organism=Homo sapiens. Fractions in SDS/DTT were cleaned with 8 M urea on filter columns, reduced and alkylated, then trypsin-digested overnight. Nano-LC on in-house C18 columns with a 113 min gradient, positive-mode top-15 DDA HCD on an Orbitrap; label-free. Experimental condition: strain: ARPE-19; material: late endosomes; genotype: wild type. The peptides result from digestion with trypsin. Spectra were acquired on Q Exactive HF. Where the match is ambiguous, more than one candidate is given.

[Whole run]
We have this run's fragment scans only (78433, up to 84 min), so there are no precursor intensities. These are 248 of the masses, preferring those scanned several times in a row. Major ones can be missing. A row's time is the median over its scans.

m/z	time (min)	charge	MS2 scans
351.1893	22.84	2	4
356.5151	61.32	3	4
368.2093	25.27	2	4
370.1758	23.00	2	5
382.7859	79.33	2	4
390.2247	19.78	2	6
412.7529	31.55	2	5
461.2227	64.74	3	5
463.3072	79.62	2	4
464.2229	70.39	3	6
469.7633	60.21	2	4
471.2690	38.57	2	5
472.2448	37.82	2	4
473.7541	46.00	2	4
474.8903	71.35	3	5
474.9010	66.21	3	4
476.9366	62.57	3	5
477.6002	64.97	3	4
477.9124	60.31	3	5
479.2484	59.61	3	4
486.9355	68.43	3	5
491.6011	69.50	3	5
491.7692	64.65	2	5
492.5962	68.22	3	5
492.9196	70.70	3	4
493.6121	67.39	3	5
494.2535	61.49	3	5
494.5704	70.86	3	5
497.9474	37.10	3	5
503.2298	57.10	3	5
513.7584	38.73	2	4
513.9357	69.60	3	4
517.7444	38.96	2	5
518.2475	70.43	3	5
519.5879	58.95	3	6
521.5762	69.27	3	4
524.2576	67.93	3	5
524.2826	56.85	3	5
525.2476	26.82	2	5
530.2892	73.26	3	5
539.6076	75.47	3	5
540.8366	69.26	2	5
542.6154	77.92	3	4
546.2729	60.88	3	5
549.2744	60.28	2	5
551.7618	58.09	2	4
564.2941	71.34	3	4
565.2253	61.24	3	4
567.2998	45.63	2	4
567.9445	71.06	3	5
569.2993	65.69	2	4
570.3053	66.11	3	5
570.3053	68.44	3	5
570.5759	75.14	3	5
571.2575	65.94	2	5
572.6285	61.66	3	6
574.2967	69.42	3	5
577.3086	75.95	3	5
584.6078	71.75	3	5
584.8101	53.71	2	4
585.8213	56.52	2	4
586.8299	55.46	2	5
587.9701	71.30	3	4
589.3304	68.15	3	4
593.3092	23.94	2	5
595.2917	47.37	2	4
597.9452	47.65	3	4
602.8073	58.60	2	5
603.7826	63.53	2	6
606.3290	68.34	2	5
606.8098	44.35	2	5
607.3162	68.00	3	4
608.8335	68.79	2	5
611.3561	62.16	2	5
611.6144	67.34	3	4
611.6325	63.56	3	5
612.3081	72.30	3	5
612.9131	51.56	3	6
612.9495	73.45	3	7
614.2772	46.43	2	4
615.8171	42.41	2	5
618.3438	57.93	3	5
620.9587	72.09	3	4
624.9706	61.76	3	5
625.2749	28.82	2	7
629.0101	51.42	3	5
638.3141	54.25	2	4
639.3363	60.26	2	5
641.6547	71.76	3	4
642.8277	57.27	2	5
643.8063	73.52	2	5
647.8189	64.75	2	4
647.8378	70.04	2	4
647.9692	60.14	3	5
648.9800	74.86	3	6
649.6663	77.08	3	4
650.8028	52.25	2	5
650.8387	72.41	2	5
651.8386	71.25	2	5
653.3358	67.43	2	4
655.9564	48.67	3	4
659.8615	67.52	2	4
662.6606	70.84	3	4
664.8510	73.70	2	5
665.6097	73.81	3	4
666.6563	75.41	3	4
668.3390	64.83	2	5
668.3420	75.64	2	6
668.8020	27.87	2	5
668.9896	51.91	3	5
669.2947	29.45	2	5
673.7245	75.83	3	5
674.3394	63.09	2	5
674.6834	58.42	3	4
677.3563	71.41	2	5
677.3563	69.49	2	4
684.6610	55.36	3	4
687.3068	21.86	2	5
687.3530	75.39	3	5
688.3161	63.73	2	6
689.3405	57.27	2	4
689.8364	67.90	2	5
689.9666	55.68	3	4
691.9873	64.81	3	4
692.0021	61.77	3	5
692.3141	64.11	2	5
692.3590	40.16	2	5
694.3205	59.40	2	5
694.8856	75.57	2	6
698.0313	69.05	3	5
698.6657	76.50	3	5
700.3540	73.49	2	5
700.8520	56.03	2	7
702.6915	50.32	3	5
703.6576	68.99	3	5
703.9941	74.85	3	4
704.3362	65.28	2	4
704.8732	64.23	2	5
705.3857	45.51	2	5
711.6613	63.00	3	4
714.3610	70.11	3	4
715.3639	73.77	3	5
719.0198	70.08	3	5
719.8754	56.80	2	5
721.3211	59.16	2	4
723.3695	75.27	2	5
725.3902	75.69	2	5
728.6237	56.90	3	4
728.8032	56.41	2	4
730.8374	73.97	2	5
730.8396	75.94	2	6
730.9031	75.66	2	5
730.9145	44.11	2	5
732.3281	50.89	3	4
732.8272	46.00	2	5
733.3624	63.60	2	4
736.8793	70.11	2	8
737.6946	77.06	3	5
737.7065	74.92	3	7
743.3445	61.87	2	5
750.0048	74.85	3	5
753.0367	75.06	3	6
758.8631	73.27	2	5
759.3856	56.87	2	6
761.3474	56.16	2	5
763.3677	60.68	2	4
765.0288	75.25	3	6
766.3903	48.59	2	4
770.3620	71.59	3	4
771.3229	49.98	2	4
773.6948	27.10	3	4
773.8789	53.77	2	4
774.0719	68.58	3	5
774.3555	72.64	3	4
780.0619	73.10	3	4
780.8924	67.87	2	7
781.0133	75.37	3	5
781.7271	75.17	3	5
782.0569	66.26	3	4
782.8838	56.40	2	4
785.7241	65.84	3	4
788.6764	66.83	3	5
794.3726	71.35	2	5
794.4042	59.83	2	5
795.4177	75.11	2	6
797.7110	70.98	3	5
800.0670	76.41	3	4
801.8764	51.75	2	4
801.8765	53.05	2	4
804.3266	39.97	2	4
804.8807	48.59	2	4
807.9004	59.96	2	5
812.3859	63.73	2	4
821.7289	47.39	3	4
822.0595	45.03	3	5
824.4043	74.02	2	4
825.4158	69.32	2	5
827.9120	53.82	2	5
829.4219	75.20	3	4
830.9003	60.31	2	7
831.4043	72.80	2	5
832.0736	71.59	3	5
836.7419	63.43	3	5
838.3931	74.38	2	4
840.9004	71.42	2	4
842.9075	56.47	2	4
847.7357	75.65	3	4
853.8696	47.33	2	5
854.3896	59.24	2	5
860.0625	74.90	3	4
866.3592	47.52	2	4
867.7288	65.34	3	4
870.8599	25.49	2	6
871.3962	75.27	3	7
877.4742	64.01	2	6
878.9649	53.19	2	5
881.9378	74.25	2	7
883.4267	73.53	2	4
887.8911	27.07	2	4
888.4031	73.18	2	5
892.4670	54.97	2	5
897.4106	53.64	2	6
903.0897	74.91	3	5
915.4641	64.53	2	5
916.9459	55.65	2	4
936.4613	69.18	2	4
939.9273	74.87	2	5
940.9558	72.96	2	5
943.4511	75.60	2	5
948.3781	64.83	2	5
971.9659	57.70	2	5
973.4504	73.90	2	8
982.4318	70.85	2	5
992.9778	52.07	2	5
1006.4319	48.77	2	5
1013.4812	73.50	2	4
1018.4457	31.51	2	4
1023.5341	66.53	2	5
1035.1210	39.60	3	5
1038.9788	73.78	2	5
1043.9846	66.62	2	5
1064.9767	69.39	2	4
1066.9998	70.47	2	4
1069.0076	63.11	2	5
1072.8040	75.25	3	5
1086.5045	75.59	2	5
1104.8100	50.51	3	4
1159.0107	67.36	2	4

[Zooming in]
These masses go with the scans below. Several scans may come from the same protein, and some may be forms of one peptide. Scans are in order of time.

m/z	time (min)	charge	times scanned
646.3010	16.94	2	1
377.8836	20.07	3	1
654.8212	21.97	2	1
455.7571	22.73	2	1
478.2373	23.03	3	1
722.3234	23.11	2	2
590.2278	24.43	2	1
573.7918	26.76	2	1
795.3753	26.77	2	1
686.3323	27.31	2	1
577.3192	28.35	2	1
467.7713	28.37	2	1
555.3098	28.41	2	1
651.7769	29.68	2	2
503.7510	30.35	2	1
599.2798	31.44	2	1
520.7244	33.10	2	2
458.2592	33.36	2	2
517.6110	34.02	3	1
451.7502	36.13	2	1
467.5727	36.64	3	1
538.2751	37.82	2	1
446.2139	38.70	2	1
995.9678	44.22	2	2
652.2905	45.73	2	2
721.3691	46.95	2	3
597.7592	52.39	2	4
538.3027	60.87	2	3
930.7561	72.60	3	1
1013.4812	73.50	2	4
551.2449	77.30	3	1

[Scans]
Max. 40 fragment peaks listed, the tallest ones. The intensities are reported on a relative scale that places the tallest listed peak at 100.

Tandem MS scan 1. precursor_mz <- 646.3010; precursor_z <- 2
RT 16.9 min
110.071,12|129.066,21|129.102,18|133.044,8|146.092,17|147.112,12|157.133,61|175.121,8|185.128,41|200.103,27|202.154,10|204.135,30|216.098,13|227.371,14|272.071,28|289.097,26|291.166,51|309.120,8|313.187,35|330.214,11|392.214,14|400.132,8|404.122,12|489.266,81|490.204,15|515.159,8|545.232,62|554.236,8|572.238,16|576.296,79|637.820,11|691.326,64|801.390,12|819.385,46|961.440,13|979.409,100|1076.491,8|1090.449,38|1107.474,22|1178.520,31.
Sequence: IAQC(+57.02)QDSPTSGK (0.99)
Protein: Mucolipin-1 (MCOLN1, Q9GZU1)
Fragment assignments:
- y1 +K, 147.112
- y2 +G, 204.135
- y3 +S, 291.166
- y4 +T, 392.214
- y5 +P, 489.266
- y6 +S, 576.296
- y7 +D, 691.326
- y8 +Q, 819.385
- y9 +C(+57.02), 979.409
- y10 +Q, 1107.474
- y10++, 554.236
- y11 +A, 1178.520
- b2 +IA, 185.128
- b3 +Q, 313.187
- y1-H2O, 129.102
- y10-NH3, 1090.449
- y10-H2O++, 545.232
- a2, 157.133
- internal AQ, 200.103
- internal QC(+57.02), 289.097
- internal C(+57.02)QD, 404.122
- immonium C(cam), 133.044

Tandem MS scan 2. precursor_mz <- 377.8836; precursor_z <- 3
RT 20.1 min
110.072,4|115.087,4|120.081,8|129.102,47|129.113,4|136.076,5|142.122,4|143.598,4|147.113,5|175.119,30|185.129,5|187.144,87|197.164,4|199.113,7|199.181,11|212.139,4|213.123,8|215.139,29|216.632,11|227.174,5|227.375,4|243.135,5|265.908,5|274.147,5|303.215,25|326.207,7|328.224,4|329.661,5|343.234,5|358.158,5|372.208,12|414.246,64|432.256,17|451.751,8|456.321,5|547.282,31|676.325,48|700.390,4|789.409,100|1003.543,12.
Sequence: KTILEDEKR (0.99)
Protein: Low-density lipoprotein receptor (LDLR, P01130)
Fragment assignments:
- y1 +R, 175.119
- y2 +K, 303.215
- y3 +E, 432.256
- y3++, 216.632
- y4 +D, 547.282
- y4++, 274.147
- y5 +E, 676.325
- y6 +L, 789.409
- y7++ +I, 451.751
- y8 +T, 1003.543
- b3 +KTI, 343.234
- b4 +L, 456.321
- b6 +ED, 700.390
- y2-NH3++, 143.598
- y3-H2O, 414.246
- y5-H2O++, 329.661
- b2-H2O, 212.139
- b2-NH3, 213.123
- b3-NH3, 326.207
- prec-NH3+++, 372.208
- internal TI-CO, 187.144
- internal IL-CO, 199.181
- internal TI, 215.139
- internal IL, 227.174
- internal LE, 243.135
- internal TIL, 328.224
- internal LED, 358.158
- immonium R, 129.113

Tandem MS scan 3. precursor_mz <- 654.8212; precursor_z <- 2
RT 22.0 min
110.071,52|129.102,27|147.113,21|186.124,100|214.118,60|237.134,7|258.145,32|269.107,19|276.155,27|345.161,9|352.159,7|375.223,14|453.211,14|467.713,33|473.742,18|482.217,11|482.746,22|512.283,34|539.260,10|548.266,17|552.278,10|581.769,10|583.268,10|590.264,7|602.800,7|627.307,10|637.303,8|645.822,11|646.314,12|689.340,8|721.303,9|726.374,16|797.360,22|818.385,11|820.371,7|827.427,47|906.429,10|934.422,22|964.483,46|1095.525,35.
Sequence: NVMHTVDHVEK (0.99)
Protein: Syntaxin-3 (STX3, Q13277)
Fragment assignments:
- y1 +K, 147.113
- y2 +E, 276.155
- y3 +V, 375.223
- y4 +H, 512.283
- y5 +D, 627.307
- y6 +V, 726.374
- y7 +T, 827.427
- y8 +H, 964.483
- y8++, 482.746
- y9 +M, 1095.525
- y9++, 548.266
- b2 +NV, 214.118
- b3 +M, 345.161
- b4 +H, 482.217
- b5 +T, 583.268
- b7 +VD, 797.360
- b8 +H, 934.422
- b8++, 467.713
- b10++ +VE, 581.769
- y1-H2O, 129.102
- y2-H2O, 258.145
- y8-H2O++, 473.742
- y9-H2O++, 539.260
- a2, 186.124
- a8, 906.429
- prec-H2O++, 645.822
- prec-NH3++, 646.314
- internal HV, 237.134
- internal MH, 269.107
- internal VDH, 352.159
- internal HTVD, 453.211
- immonium H, 110.071

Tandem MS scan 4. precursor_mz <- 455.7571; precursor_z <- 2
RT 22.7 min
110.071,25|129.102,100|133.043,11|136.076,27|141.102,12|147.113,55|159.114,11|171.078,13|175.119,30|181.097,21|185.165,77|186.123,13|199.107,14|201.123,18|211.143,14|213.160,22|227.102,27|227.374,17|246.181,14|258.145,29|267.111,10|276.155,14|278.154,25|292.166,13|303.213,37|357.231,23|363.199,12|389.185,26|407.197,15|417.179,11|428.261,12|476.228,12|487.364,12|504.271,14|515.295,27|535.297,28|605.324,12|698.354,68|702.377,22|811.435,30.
Sequence: VLYKEMK (0.99)
Protein: Transmembrane emp24 domain-containing protein 7 (TMED7, Q9Y3B3) (or a close relative)
Fragment assignments:
- y1 +K, 147.113
- y2 +M, 278.154
- y3 +E, 407.197
- y4 +K, 535.297
- y5 +Y, 698.354
- y6 +L, 811.435
- b2 +VL, 213.160
- y1-H2O, 129.102
- y3-H2O, 389.185
- a2, 185.165
- immonium Y, 136.076

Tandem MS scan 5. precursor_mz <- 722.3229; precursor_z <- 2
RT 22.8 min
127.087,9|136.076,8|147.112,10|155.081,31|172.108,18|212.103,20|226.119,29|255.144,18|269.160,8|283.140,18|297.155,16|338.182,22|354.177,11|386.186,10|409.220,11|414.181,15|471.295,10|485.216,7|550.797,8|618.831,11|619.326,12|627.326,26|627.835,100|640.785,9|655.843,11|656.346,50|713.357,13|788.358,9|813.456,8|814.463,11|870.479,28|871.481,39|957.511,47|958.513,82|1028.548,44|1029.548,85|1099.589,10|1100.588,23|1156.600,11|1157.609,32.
Sequence: YSGGPGHTEGYYR (0.90)
Protein: Trafficking protein particle complex subunit 9 (TRAPPC9, Q96Q05)
Fragment assignments:
- y2 +YR, 338.182
- y6, 788.358
- y12++, 640.785
- immonium Y, 136.076

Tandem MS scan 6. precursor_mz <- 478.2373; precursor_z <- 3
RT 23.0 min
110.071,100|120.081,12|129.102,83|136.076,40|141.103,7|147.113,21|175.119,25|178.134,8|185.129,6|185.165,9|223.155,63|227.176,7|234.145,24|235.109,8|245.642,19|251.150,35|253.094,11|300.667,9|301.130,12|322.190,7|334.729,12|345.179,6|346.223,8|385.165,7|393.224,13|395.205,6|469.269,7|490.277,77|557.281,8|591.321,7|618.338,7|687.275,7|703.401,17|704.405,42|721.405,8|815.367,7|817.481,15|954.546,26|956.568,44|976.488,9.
Sequence: GVYHDDKQPAFR (0.99)
Protein: Glucoside xylosyltransferase 1 (GXYLT1, Q4G148)
Fragment assignments:
- y1 +R, 175.119
- y2 +F, 322.190
- y3 +A, 393.224
- y4 +P, 490.277
- y4++, 245.642
- y5 +Q, 618.338
- y8 +DDK, 976.488
- y9++ +H, 557.281
- b6, 687.275
- b7 +K, 815.367
- a2, 129.102
- internal HD, 253.094
- internal YH, 301.130
- immonium H, 110.071
- immonium F, 120.081
- immonium Y, 136.076

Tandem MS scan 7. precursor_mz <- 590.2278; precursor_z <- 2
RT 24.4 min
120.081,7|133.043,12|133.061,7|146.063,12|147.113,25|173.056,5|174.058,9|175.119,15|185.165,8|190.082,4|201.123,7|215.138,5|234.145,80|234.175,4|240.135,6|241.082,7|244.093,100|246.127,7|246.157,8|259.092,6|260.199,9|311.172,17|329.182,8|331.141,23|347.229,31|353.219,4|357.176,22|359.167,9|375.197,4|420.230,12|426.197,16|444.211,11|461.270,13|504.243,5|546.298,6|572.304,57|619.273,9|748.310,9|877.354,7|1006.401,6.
Sequence: (+42.01)-MEEEDEEAR (0.90)
Protein: Lysosomal dipeptide transporter MFSD1 (MFSD1, Q9H3U5)
Fragment assignments:
- y1 +R, 175.119
- y2 +A, 246.157
- y3 +E, 375.197
- y4 +E, 504.243
- y5 +D, 619.273
- y6 +E, 748.310
- y7 +E, 877.354
- y8 +E, 1006.401
- b1 +(+42.01)-M, 174.058
- a1, 146.063

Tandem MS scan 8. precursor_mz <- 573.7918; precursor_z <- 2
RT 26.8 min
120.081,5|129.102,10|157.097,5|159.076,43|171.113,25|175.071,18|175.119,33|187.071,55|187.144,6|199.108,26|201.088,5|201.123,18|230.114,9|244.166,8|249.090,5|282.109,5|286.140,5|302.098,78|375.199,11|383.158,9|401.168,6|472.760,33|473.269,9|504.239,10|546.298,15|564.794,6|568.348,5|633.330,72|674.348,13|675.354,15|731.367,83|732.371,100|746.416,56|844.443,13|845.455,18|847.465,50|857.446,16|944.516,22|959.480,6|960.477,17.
Sequence: DSPTLSNSGIR (0.99)
Protein: Endoplasmic reticulum transmembrane helix translocase (ATP13A1, Q9HD20)
Fragment assignments:
- y1 +R, 175.119
- y5, 546.298
- y6 +S, 633.330
- y7 +L, 746.416
- y8 +T, 847.465
- y9 +P, 944.516
- y9++, 472.760
- b4, 401.168
- b3-H2O, 282.109
- b4-H2O, 383.158
- a2, 175.071
- internal SPT, 286.140
Looks chimeric with: DADIGVAEAER, charge 2, m/z 573.27; its peaks: b2 187.071, b3 302.098, y3 375.199, y4 504.239, y6 674.348, y7 731.367, y9 959.480

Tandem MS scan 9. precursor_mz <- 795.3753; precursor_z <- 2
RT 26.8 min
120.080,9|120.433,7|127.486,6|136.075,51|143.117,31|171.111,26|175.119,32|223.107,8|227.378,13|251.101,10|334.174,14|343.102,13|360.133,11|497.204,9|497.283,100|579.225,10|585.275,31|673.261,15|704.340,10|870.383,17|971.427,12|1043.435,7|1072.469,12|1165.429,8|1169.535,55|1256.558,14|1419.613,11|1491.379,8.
Sequence: AVYSPTTEEDPGPAR (0.99)
Protein: CKLF-like MARVEL transmembrane domain-containing protein 6 (CMTM6, Q9NX76)
Fragment assignments:
- y1 +R, 175.119
- y5, 497.283
- y8 +EED, 870.383
- y9 +T, 971.427
- y10 +T, 1072.469
- y11 +P, 1169.535
- y11++, 585.275
- y12 +S, 1256.558
- y13 +Y, 1419.613
- b2 +AV, 171.111
- b3 +Y, 334.174
- a2, 143.117
- internal YS-CO, 223.107
- internal YS, 251.101
- internal PTTEED, 673.261
- immonium Y, 136.075

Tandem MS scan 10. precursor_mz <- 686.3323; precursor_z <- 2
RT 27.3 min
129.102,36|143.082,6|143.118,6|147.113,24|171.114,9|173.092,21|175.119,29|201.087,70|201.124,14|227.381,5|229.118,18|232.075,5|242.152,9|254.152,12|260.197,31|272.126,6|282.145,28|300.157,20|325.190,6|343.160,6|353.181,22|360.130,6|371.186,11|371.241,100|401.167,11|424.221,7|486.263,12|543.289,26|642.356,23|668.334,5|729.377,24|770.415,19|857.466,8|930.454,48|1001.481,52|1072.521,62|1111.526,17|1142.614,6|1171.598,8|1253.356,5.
Sequence: EAVAAC(+57.02)QVGDPVR (0.90)
Protein: Trafficking protein particle complex subunit 9 (TRAPPC9, Q96Q05)
Fragment assignments:
- y1 +R, 175.119
- y3 +PV, 371.241
- y4 +D, 486.263
- y5 +G, 543.289
- y6 +V, 642.356
- y7 +Q, 770.415
- y8 +C(+57.02), 930.454
- y9 +A, 1001.481
- y10 +A, 1072.521
- y11 +V, 1171.598
- b2 +EA, 201.087
- b3 +V, 300.157
- b3-H2O, 282.145
- b4-H2O, 353.181
- b5-H2O, 424.221
- a2, 173.092
- internal AA, 143.082
- internal AV-CO, 143.118
- internal AV, 171.114
- internal AC(+57.02), 232.075
- internal AVA, 242.152
- internal VGD, 272.126

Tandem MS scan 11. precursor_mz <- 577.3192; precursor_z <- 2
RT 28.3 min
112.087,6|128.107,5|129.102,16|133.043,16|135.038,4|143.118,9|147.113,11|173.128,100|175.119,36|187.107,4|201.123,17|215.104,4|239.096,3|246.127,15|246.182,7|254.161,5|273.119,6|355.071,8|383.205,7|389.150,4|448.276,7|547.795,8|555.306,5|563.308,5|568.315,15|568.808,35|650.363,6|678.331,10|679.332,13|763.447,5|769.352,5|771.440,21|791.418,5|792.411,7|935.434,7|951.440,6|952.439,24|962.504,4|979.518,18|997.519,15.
Sequence: RPEPGILTDR (0.99)
Protein: Lysosomal membrane ascorbate-dependent ferrireductase CYB561A3 (CYB561A3, Q8NBI2)
Fragment assignments:
- y1 +R, 175.119
- y7, 771.440
- y9 +PE, 997.519
- b2 +RP, 254.161
- b3 +E, 383.205
- b6 +PGI, 650.363
- b7 +L, 763.447
- b9 +TD, 979.518
- y2-NH3, 273.119
- b9-NH3, 962.504
- prec-H2O++, 568.315
- prec-NH3++, 568.808
- immonium R-NH3, 112.087

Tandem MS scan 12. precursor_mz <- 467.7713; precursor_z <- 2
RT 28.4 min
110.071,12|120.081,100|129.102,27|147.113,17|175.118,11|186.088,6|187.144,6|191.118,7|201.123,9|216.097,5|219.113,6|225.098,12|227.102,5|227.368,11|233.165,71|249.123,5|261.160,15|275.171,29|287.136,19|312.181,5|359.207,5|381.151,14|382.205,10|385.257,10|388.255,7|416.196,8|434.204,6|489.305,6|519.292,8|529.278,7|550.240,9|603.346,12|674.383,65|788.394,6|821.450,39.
Sequence: IFANTIQK (0.99)
Protein: Ectonucleoside triphosphate diphosphohydrolase 4 (ENTPD4, Q9Y227)
Fragment assignments:
- y1 +K, 147.113
- y2 +Q, 275.171
- y3 +I, 388.255
- y4 +T, 489.305
- y5 +N, 603.346
- y6 +A, 674.383
- y7 +F, 821.450
- b2 +IF, 261.160
- y1-H2O, 129.102
- b5-H2O, 529.278
- a2, 233.165
- internal AN, 186.088
- internal FA-CO, 191.118
- internal NT, 216.097
- internal FA, 219.113
- internal ANT, 287.136
- internal FANT, 434.204
- immonium F, 120.081

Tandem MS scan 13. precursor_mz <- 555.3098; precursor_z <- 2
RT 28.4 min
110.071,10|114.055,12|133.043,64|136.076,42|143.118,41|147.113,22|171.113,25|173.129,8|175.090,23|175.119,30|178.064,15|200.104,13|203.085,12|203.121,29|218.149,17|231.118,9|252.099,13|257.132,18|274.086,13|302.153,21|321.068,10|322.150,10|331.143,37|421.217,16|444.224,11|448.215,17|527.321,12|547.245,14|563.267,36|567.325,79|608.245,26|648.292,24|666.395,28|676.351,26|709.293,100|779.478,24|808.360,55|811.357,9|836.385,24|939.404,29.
Sequence: MAQLVPSHVK (0.99)
Protein: Epoxide hydrolase 1 (EPHX1, P07099)
Fragment assignments:
- y1 +K, 147.113
- y5, 567.325
- y6 +V, 666.395
- y7 +L, 779.478
- b2 +MA, 203.085
- b3 +Q, 331.143
- b4 +L, 444.224
- a2, 175.090
- internal PSH, 322.150
- internal VPSH, 421.217
- immonium H, 110.071

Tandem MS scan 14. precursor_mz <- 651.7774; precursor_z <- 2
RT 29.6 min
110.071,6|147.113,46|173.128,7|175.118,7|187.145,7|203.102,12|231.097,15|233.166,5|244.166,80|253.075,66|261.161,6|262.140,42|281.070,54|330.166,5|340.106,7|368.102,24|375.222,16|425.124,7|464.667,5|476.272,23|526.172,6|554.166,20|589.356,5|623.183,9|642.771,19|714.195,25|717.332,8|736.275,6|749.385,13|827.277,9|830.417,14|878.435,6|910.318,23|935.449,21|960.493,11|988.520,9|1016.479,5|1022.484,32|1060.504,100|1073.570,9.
Sequence: C(+39.99)HSGEC(+57.02)ITLDK (0.75)
Protein: Low-density lipoprotein receptor (LDLR, P01130), if the peptide is right
Fragment assignments:
- y1 +K, 147.113
- y2 +D, 262.140
- y3 +L, 375.222
- y4 +T, 476.272
- y5 +I, 589.356
- y6 +C(+57.02), 749.385
- y7 +E, 878.435
- y8 +G, 935.449
- y9 +S, 1022.484
- b2 +C(+39.99)H, 281.070
- b3 +S, 368.102
- b4 +G, 425.124
- b5 +E, 554.166
- b6 +C(+57.02), 714.195
- b7 +I, 827.277
- b8++ +T, 464.667
- b8-H2O, 910.318
- a2, 253.075
- a3, 340.106
- a5, 526.172
- prec-H2O++, 642.771
- internal TLD, 330.166
- immonium H, 110.071

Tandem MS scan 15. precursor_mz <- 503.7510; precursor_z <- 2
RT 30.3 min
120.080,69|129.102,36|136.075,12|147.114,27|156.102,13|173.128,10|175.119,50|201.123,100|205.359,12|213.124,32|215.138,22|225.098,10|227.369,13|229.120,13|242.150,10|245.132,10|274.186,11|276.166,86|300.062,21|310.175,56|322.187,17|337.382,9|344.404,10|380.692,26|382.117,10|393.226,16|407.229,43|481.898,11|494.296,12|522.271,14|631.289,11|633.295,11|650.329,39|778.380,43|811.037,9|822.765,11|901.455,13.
Sequence: DIQQEAFR (0.99)
Protein: Ectonucleoside triphosphate diphosphohydrolase 4 (ENTPD4, Q9Y227)
Fragment assignments:
- y1 +R, 175.119
- y2 +F, 322.187
- y3 +A, 393.226
- y4 +E, 522.271
- y5 +Q, 650.329
- y6 +Q, 778.380
- b2 +DI, 229.120
- y5-NH3, 633.295
- y6-H2O++, 380.692
- a2, 201.123
- internal IQ, 242.150
- immonium F, 120.080

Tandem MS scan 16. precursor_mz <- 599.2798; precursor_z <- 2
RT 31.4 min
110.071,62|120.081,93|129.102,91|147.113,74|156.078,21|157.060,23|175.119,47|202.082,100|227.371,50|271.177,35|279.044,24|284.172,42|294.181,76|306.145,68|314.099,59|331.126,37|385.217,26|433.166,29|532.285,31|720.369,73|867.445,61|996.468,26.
Sequence: SNEFSTFTHK (0.99)
Protein: Transmembrane emp24 domain-containing protein 7 (TMED7, Q9Y3B3) (or a close relative)
Fragment assignments:
- y1 +K, 147.113
- y2 +H, 284.172
- y3 +T, 385.217
- y4 +F, 532.285
- y6 +ST, 720.369
- y7 +F, 867.445
- y8 +E, 996.468
- b2 +SN, 202.082
- b3 +E, 331.126
- y1-H2O, 129.102
- b3-NH3, 314.099
- immonium H, 110.071
- immonium F, 120.081

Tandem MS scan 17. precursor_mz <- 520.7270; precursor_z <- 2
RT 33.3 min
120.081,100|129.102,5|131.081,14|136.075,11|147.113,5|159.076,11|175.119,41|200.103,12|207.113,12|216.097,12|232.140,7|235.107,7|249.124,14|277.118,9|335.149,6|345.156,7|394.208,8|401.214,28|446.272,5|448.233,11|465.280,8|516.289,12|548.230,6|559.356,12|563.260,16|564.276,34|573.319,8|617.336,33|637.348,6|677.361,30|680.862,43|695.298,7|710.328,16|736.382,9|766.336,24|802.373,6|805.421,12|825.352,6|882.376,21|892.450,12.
Sequence: GTGDFDLC(+57.02)R (0.99)
Protein: Ectonucleoside triphosphate diphosphohydrolase 4 (ENTPD4, Q9Y227)
Fragment assignments:
- y1 +R, 175.119
- y2 +C(+57.02), 335.149
- y3 +L, 448.233
- y4 +D, 563.260
- y5 +F, 710.328
- y6 +D, 825.352
- y7 +G, 882.376
- b2 +GT, 159.076
- b3 +G, 216.097
- a2, 131.081
- immonium F, 120.081
Looks chimeric with: FSQLYPER, charge 2, m/z 520.26; its peaks: b2 235.107, y3 401.214, y4 564.276, y5 677.361, y6 805.421, y7 892.450

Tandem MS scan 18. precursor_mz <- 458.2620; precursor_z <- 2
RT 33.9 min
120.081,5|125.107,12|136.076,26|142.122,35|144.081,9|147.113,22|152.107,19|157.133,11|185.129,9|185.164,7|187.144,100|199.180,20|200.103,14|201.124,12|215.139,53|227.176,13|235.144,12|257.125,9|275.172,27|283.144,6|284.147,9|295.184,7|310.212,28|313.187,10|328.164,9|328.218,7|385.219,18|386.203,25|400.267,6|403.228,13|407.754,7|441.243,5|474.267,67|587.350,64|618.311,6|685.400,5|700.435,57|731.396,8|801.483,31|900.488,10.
Sequence: IAIDNLEK (0.45)
Protein: Vesicle transport protein SEC20 (BNIP1, Q12981), if the peptide is right
Fragment assignments:
- y1 +K, 147.113
- y5, 618.311
- y6 +I, 731.396
- b2 +IA, 185.129
- a2, 157.133
Looks chimeric with: LTLLAQQK, charge 2, m/z 457.79; its peaks: b2 215.139, y2 275.172, y3 403.228, y4 474.267, y5 587.350, y6 700.435, y7 801.483

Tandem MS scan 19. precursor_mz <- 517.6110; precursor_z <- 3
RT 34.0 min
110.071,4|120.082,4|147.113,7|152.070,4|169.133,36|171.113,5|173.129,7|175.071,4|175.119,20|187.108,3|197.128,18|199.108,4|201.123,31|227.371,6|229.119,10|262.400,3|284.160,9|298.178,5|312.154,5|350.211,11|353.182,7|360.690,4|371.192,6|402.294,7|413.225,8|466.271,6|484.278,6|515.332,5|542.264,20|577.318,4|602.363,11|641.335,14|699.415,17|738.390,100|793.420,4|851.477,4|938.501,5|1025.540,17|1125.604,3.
Sequence: EVTPVSSIPVETHR (0.99)
Protein: Endoplasmic reticulum transmembrane helix translocase (ATP13A1, Q9HD20)
Fragment assignments:
- y1 +R, 175.119
- y3 +TH, 413.225
- y4 +E, 542.264
- y5 +V, 641.335
- y6 +P, 738.390
- y7 +I, 851.477
- y8 +S, 938.501
- y9 +S, 1025.540
- b2 +EV, 229.119
- y6-H2O++, 360.690
- b3-H2O, 312.154
- a2, 201.123
- internal PV-CO, 169.133
- internal TP-CO, 171.113
- internal SS, 175.071
- internal VS, 187.108
- internal PV, 197.128
- internal TP, 199.108
- internal PVS, 284.160
- internal VTP, 298.178
- internal PVSS, 371.192
- internal PVSSI, 484.278
- immonium H, 110.071

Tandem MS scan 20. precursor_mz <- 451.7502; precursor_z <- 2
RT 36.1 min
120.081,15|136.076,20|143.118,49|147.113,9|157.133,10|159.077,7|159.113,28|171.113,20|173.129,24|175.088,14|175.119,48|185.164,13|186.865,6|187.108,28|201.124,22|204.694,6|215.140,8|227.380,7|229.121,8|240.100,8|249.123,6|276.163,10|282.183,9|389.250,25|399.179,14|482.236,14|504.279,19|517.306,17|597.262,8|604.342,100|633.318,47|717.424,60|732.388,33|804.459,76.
Sequence: GLVEDTLR (0.90)
Protein: Plectin (PLEC, Q15149)
Fragment assignments:
- y1 +R, 175.119
- y3 +TL, 389.250
- y4 +D, 504.279
- y5 +E, 633.318
- y6 +V, 732.388
- b2 +GL, 171.113
- a2, 143.118
Looks chimeric with: VSISQLTR, charge 2, m/z 452.27; its peaks: b2 187.108, y4 517.306, y5 604.342, y6 717.424, y7 804.459

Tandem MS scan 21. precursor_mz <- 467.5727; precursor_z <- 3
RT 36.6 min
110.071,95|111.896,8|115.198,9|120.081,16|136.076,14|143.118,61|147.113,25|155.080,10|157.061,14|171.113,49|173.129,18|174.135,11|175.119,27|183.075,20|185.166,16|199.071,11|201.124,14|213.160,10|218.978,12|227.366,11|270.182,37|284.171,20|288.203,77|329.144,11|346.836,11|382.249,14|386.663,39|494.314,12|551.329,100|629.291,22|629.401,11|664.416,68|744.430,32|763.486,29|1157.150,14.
Sequence: HNGNPHDLLDIR (0.90)
Protein: Ectonucleoside triphosphate diphosphohydrolase 4 (ENTPD4, Q9Y227)
Fragment assignments:
- y1 +R, 175.119
- y2 +I, 288.203
- y5 +LLD, 629.401
- y6 +D, 744.430
- b6++, 329.144
- b7++ +D, 386.663
- immonium H, 110.071

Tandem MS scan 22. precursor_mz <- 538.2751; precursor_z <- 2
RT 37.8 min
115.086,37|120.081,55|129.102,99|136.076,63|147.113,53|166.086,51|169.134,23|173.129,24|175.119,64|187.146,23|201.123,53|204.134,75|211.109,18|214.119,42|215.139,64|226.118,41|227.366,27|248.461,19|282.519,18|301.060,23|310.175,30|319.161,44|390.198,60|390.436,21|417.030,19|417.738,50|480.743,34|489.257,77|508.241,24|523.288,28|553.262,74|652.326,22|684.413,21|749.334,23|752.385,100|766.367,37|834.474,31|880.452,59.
Sequence: (-17.03)-QVVNVYADGK (0.99)
Protein: Butyrophilin subfamily 3 member A2 (BTN3A2, P78410) (or a close relative)
Fragment assignments:
- y1 +K, 147.113
- y2 +G, 204.134
- y3 +D, 319.161
- y4 +A, 390.198
- y5 +Y, 553.262
- y6 +V, 652.326
- y7 +N, 766.367
- b2 +(-17.03)-QV, 211.109
- b3 +V, 310.175
- b5 +NV, 523.288
- y1-H2O, 129.102
- immonium Y, 136.076

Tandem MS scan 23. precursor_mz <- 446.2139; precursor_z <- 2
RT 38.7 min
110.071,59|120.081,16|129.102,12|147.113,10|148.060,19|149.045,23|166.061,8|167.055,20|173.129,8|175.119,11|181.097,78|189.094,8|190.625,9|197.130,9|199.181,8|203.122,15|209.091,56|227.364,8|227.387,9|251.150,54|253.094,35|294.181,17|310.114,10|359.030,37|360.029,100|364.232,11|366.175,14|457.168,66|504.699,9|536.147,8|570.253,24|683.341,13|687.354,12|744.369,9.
Sequence: (-17.03)-QPLLHDGE (0.99)
Protein: Lysosomal membrane ascorbate-dependent ferrireductase CYB561A3 (CYB561A3, Q8NBI2)
Fragment assignments:
- y1 +E, 148.060
- y4 +HDG, 457.168
- y5 +L, 570.253
- y6 +L, 683.341
- b2 +(-17.03)-QP, 209.091
- b6, 687.354
- b7 +G, 744.369
- a2, 181.097
- a3, 294.181
- internal LH, 251.150
- internal HD, 253.094
- internal HDG, 310.114
- internal LLH, 364.232
- internal LHD, 366.175
- immonium H, 110.071

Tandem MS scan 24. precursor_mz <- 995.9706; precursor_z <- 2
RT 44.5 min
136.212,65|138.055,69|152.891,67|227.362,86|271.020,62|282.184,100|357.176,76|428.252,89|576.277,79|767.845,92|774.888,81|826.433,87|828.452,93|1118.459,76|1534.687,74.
Sequence: ENLGQGWM(+15.99)TQ(+0.98)KHERMK selected as M+1 (0.15); alternatively ENLGQ(+0.98)GWM(+15.99)TQKHERMK selected as M+1 (0.15); alternatively EN(+0.98)LGQGWM(+15.99)TQKHERMK selected as M+1 (0.10); alternatively ENLGQGWM(+15.99)TQKHERMK selected as M+2 (0.05)
The extra dalton could be deamidation or an isotope peak.
Protein: Epoxide hydrolase 1 (EPHX1, P07099), if the peptide is right
Fragment assignments (best match):
- y6, 828.452
- b3 +ENL, 357.176

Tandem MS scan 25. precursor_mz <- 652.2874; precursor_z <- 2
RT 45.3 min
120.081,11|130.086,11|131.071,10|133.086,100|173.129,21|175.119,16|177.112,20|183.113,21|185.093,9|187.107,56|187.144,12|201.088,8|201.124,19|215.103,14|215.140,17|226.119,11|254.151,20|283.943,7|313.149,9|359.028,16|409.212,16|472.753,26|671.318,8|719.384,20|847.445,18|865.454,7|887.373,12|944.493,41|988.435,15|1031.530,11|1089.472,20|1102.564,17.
Sequence: DVTTSEDFFDK (0.90)
Protein: Vacuolar protein sorting-associated protein 33A (VPS33A, Q96AX1)
Fragment assignments:
- y3 +FDK, 409.212
- y7, 887.373
- y8 +T, 988.435
- y9 +T, 1089.472
- b2 +DV, 215.103
- y1-NH3, 130.086
- a2, 187.107
- immonium F, 120.081
Looks chimeric with: VTASPQSLC(+57.02)ALR, charge 2, m/z 651.85; its peaks: y1 175.119, b2 201.124, y6 719.384, y7 847.445, y9 1031.530, y10 1102.564

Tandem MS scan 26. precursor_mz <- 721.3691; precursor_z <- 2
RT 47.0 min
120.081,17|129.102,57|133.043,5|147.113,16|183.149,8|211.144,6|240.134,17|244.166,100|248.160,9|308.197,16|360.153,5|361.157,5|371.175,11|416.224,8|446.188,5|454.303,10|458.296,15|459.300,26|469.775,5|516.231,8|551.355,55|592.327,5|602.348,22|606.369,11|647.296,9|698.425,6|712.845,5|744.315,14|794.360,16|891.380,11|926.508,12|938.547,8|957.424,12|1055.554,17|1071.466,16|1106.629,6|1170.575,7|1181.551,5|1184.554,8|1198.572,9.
Sequence: (+42.01)-SEKENNFPPLPK (0.99)
Protein: Secretory carrier-associated membrane protein 4 (SCAMP4, Q969E2)
Fragment assignments:
- y1 +K, 147.113
- y2 +P, 244.166
- y4 +PL, 454.303
- y5 +P, 551.355
- y6 +F, 698.425
- y8 +NN, 926.508
- y9 +E, 1055.554
- y10++ +K, 592.327
- b4, 516.231
- b6 +NN, 744.315
- b7 +F, 891.380
- b10 +PPL, 1198.572
- y1-H2O, 129.102
- b10-NH3, 1181.551
- a10, 1170.575
- internal PL-CO, 183.149
- internal PL, 211.144
- internal PPL, 308.197
- immonium F, 120.081

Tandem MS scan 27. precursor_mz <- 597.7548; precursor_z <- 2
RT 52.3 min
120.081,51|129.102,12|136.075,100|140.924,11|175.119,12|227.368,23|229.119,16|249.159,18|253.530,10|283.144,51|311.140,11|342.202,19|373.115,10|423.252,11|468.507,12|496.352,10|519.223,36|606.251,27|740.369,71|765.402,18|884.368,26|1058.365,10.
Sequence: YFFMSPC(+57.02)DK (0.90)
Protein: Mucolipin-1 (MCOLN1, Q9GZU1)
Fragment assignments:
- y4, 519.223
- y5 +S, 606.251
- y7 +FM, 884.368
- b2 +YF, 311.140
- y1-H2O, 129.102
- a2, 283.144
- internal PC(+57.02)D, 373.115
- immonium F, 120.081
- immonium Y, 136.075

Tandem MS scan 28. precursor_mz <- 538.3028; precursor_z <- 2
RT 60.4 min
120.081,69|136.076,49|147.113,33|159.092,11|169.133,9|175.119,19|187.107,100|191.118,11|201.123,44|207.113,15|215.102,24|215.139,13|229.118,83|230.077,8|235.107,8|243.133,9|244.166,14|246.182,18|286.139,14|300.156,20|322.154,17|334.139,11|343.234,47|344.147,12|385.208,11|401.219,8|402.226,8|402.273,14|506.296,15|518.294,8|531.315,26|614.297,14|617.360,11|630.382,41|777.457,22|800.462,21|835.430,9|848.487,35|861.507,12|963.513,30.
Sequence: DVELLYPVK (0.99)
Protein: Epoxide hydrolase 1 (EPHX1, P07099)
Fragment assignments:
- y1 +K, 147.113
- y2 +V, 246.182
- y3 +P, 343.234
- y4 +Y, 506.296
- y7 +ELL, 861.507
- b2 +DV, 215.102
- b3 +E, 344.147
- a2, 187.107
- immonium Y, 136.076

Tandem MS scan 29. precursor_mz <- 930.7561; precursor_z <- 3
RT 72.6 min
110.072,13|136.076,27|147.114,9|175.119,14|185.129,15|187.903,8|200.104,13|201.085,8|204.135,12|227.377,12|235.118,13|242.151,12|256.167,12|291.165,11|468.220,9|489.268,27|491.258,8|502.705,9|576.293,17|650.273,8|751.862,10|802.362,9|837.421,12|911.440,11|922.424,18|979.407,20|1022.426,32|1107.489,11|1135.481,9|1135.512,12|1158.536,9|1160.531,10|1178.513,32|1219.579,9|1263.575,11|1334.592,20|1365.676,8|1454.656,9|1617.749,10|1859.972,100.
Sequence: HPGGAGAEESELQAYIAQC(+57.02)QDSPTSGK selected as M+2 (0.99)
Protein: Mucolipin-1 (MCOLN1, Q9GZU1)
Fragment assignments:
- y1 +K, 147.114
- y2 +G, 204.135
- y3 +S, 291.165
- y5 +PT, 489.268
- y6 +S, 576.293
- y9 +C(+57.02)QD, 979.407
- y10 +Q, 1107.489
- y11 +A, 1178.513
- y13 +YI, 1454.656
- b2 +HP, 235.118
- b11, 1022.426
- b12 +L, 1135.512
- b13 +Q, 1263.575
- b14 +A, 1334.592
- y8-NH3, 802.362
- b11-H2O++, 502.705
- internal IA, 185.129
- internal QA, 200.104
- internal AE, 201.085
- internal LQ, 242.151
- immonium H, 110.072
- immonium Y, 136.076

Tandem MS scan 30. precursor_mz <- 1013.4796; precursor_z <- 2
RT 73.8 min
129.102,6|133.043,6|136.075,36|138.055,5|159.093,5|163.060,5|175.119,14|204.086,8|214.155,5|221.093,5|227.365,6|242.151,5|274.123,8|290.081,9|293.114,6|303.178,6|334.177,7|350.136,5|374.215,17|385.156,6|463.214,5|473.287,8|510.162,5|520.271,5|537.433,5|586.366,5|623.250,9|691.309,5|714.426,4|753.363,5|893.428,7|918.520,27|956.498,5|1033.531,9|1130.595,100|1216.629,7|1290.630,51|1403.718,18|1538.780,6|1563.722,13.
Sequence: IGYEC(+57.02)LC(+57.02)PDGFQLVAQR (0.99)
Protein: Low-density lipoprotein receptor (LDLR, P01130)
Fragment assignments:
- y1 +R, 175.119
- y2 +Q, 303.178
- y3 +A, 374.215
- y4 +V, 473.287
- y5 +L, 586.366
- y6 +Q, 714.426
- y8 +GF, 918.520
- y9 +D, 1033.531
- y10 +P, 1130.595
- y11 +C(+57.02), 1290.630
- y12 +L, 1403.718
- y13 +C(+57.02), 1563.722
- b3 +IGY, 334.177
- b4 +E, 463.214
- b5 +C(+57.02), 623.250
- internal QL-CO, 214.155
- internal GY, 221.093
- internal QL, 242.151
- internal C(+57.02)L, 274.123
- internal EC(+57.02), 290.081
- internal YE, 293.114
- internal GYE, 350.136
- internal GYEC(+57.02), 510.162
- immonium C(cam), 133.043
- immonium Y, 136.075

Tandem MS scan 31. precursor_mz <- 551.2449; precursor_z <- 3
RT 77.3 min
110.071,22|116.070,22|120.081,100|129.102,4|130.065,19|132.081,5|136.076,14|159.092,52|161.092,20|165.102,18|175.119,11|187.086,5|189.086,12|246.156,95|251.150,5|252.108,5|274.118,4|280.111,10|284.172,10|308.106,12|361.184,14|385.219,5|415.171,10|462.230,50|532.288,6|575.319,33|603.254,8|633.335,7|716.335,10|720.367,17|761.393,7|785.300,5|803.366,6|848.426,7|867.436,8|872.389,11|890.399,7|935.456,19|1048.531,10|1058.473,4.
Relative to scan 16, this peptide measures about 454.17 Da heavier. Shared peaks include that scan's y2, y3, y4, y6 and y7.
Sequence: FC(+57.02)FSNEFSTFTHK (0.99)
Protein: Transmembrane emp24 domain-containing protein 7 (TMED7, Q9Y3B3) (or a close relative)
Fragment assignments:
- y2 +HK, 284.172
- y3 +T, 385.219
- y4 +F, 532.288
- y5 +T, 633.335
- y6 +S, 720.367
- y7 +F, 867.436
- b2 +FC(+57.02), 308.106
- y1-H2O, 129.102
- a2, 280.111
- immonium H, 110.071
- immonium F, 120.081

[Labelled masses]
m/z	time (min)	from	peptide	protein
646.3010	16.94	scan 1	IAQC(+57.02)QDSPTSGK	MCOLN1
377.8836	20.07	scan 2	KTILEDEKR	LDLR
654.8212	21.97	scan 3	NVMHTVDHVEK	STX3
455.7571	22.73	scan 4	VLYKEMK	TMED7 (or a close relative)
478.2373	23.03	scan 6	GVYHDDKQPAFR	GXYLT1
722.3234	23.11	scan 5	YSGGPGHTEGYYR	TRAPPC9
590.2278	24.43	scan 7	(+42.01)-MEEEDEEAR	MFSD1
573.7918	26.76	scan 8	DSPTLSNSGIR	ATP13A1
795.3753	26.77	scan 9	AVYSPTTEEDPGPAR	CMTM6
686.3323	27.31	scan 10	EAVAAC(+57.02)QVGDPVR	TRAPPC9
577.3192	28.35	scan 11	RPEPGILTDR	CYB561A3
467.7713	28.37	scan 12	IFANTIQK	ENTPD4
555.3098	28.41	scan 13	MAQLVPSHVK	EPHX1
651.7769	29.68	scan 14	C(+39.99)HSGEC(+57.02)ITLDK (uncertain)	LDLR, if the peptide is right
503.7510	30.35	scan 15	DIQQEAFR	ENTPD4
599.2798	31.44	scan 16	SNEFSTFTHK	TMED7 (or a close relative)
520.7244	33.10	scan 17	GTGDFDLC(+57.02)R	ENTPD4
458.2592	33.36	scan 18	IAIDNLEK (only a guess)	BNIP1, if the peptide is right
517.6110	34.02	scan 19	EVTPVSSIPVETHR	ATP13A1
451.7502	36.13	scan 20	GLVEDTLR	PLEC
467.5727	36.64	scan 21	HNGNPHDLLDIR	ENTPD4
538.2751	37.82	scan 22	(-17.03)-QVVNVYADGK	BTN3A2 (or a close relative)
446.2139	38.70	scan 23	(-17.03)-QPLLHDGE	CYB561A3
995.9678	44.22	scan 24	ENLGQGWM(+15.99)TQ(+0.98)KHERMK selected as M+1 (only a guess)	EPHX1, if the peptide is right
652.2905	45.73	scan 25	DVTTSEDFFDK	VPS33A
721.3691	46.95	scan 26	(+42.01)-SEKENNFPPLPK	SCAMP4
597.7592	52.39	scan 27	YFFMSPC(+57.02)DK	MCOLN1
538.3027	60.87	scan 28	DVELLYPVK	EPHX1
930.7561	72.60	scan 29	HPGGAGAEESELQAYIAQC(+57.02)QDSPTSGK selected as M+2	MCOLN1
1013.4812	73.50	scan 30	IGYEC(+57.02)LC(+57.02)PDGFQLVAQR	LDLR
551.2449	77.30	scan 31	FC(+57.02)FSNEFSTFTHK	TMED7 (or a close relative)

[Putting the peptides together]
- Scans 1, 27 and 29: 3 peptides of Mucolipin-1 (MCOLN1, Q9GZU1). These scans cover residues 47-55 and 526-552 of its 580 residues.
- Scans 2 and 30: 2 peptides of Low-density lipoprotein receptor (LDLR, P01130). These scans cover residues 334-350 and 596-604 of its 860 residues. Scan 14 may belong here too.
- Scans 4, 16 and 31: 3 peptides of Transmembrane emp24 domain-containing protein 7 (TMED7, Q9Y3B3). These scans cover residues 84-90 and 108-120 of its 224 residues. Each could also come from a close relative.
- Scans 5 and 10: 2 peptides of Trafficking protein particle complex subunit 9 (TRAPPC9, Q96Q05). These scans cover residues 862-874 and 1030-1042 of its 1148 residues.
- Scans 8 and 19: 2 peptides of Endoplasmic reticulum transmembrane helix translocase (ATP13A1, Q9HD20). These scans cover residues 556-569 and 898-908 of its 1204 residues.
- Scans 11 and 23: 2 peptides of Lysosomal membrane ascorbate-dependent ferrireductase CYB561A3 (CYB561A3, Q8NBI2). These scans cover residues 225-242 of its 242 residues.
- Scans 12, 15, 17 and 21: 4 peptides of Ectonucleoside triphosphate diphosphohydrolase 4 (ENTPD4, Q9Y227). These scans cover residues 110-121, 341-348, 388-396 and 542-549 of its 616 residues.
- Scans 13 and 28: 2 peptides of Epoxide hydrolase 1 (EPHX1, P07099). These scans cover residues 235-244 and 278-286 of its 455 residues. Scan 24 may belong here too.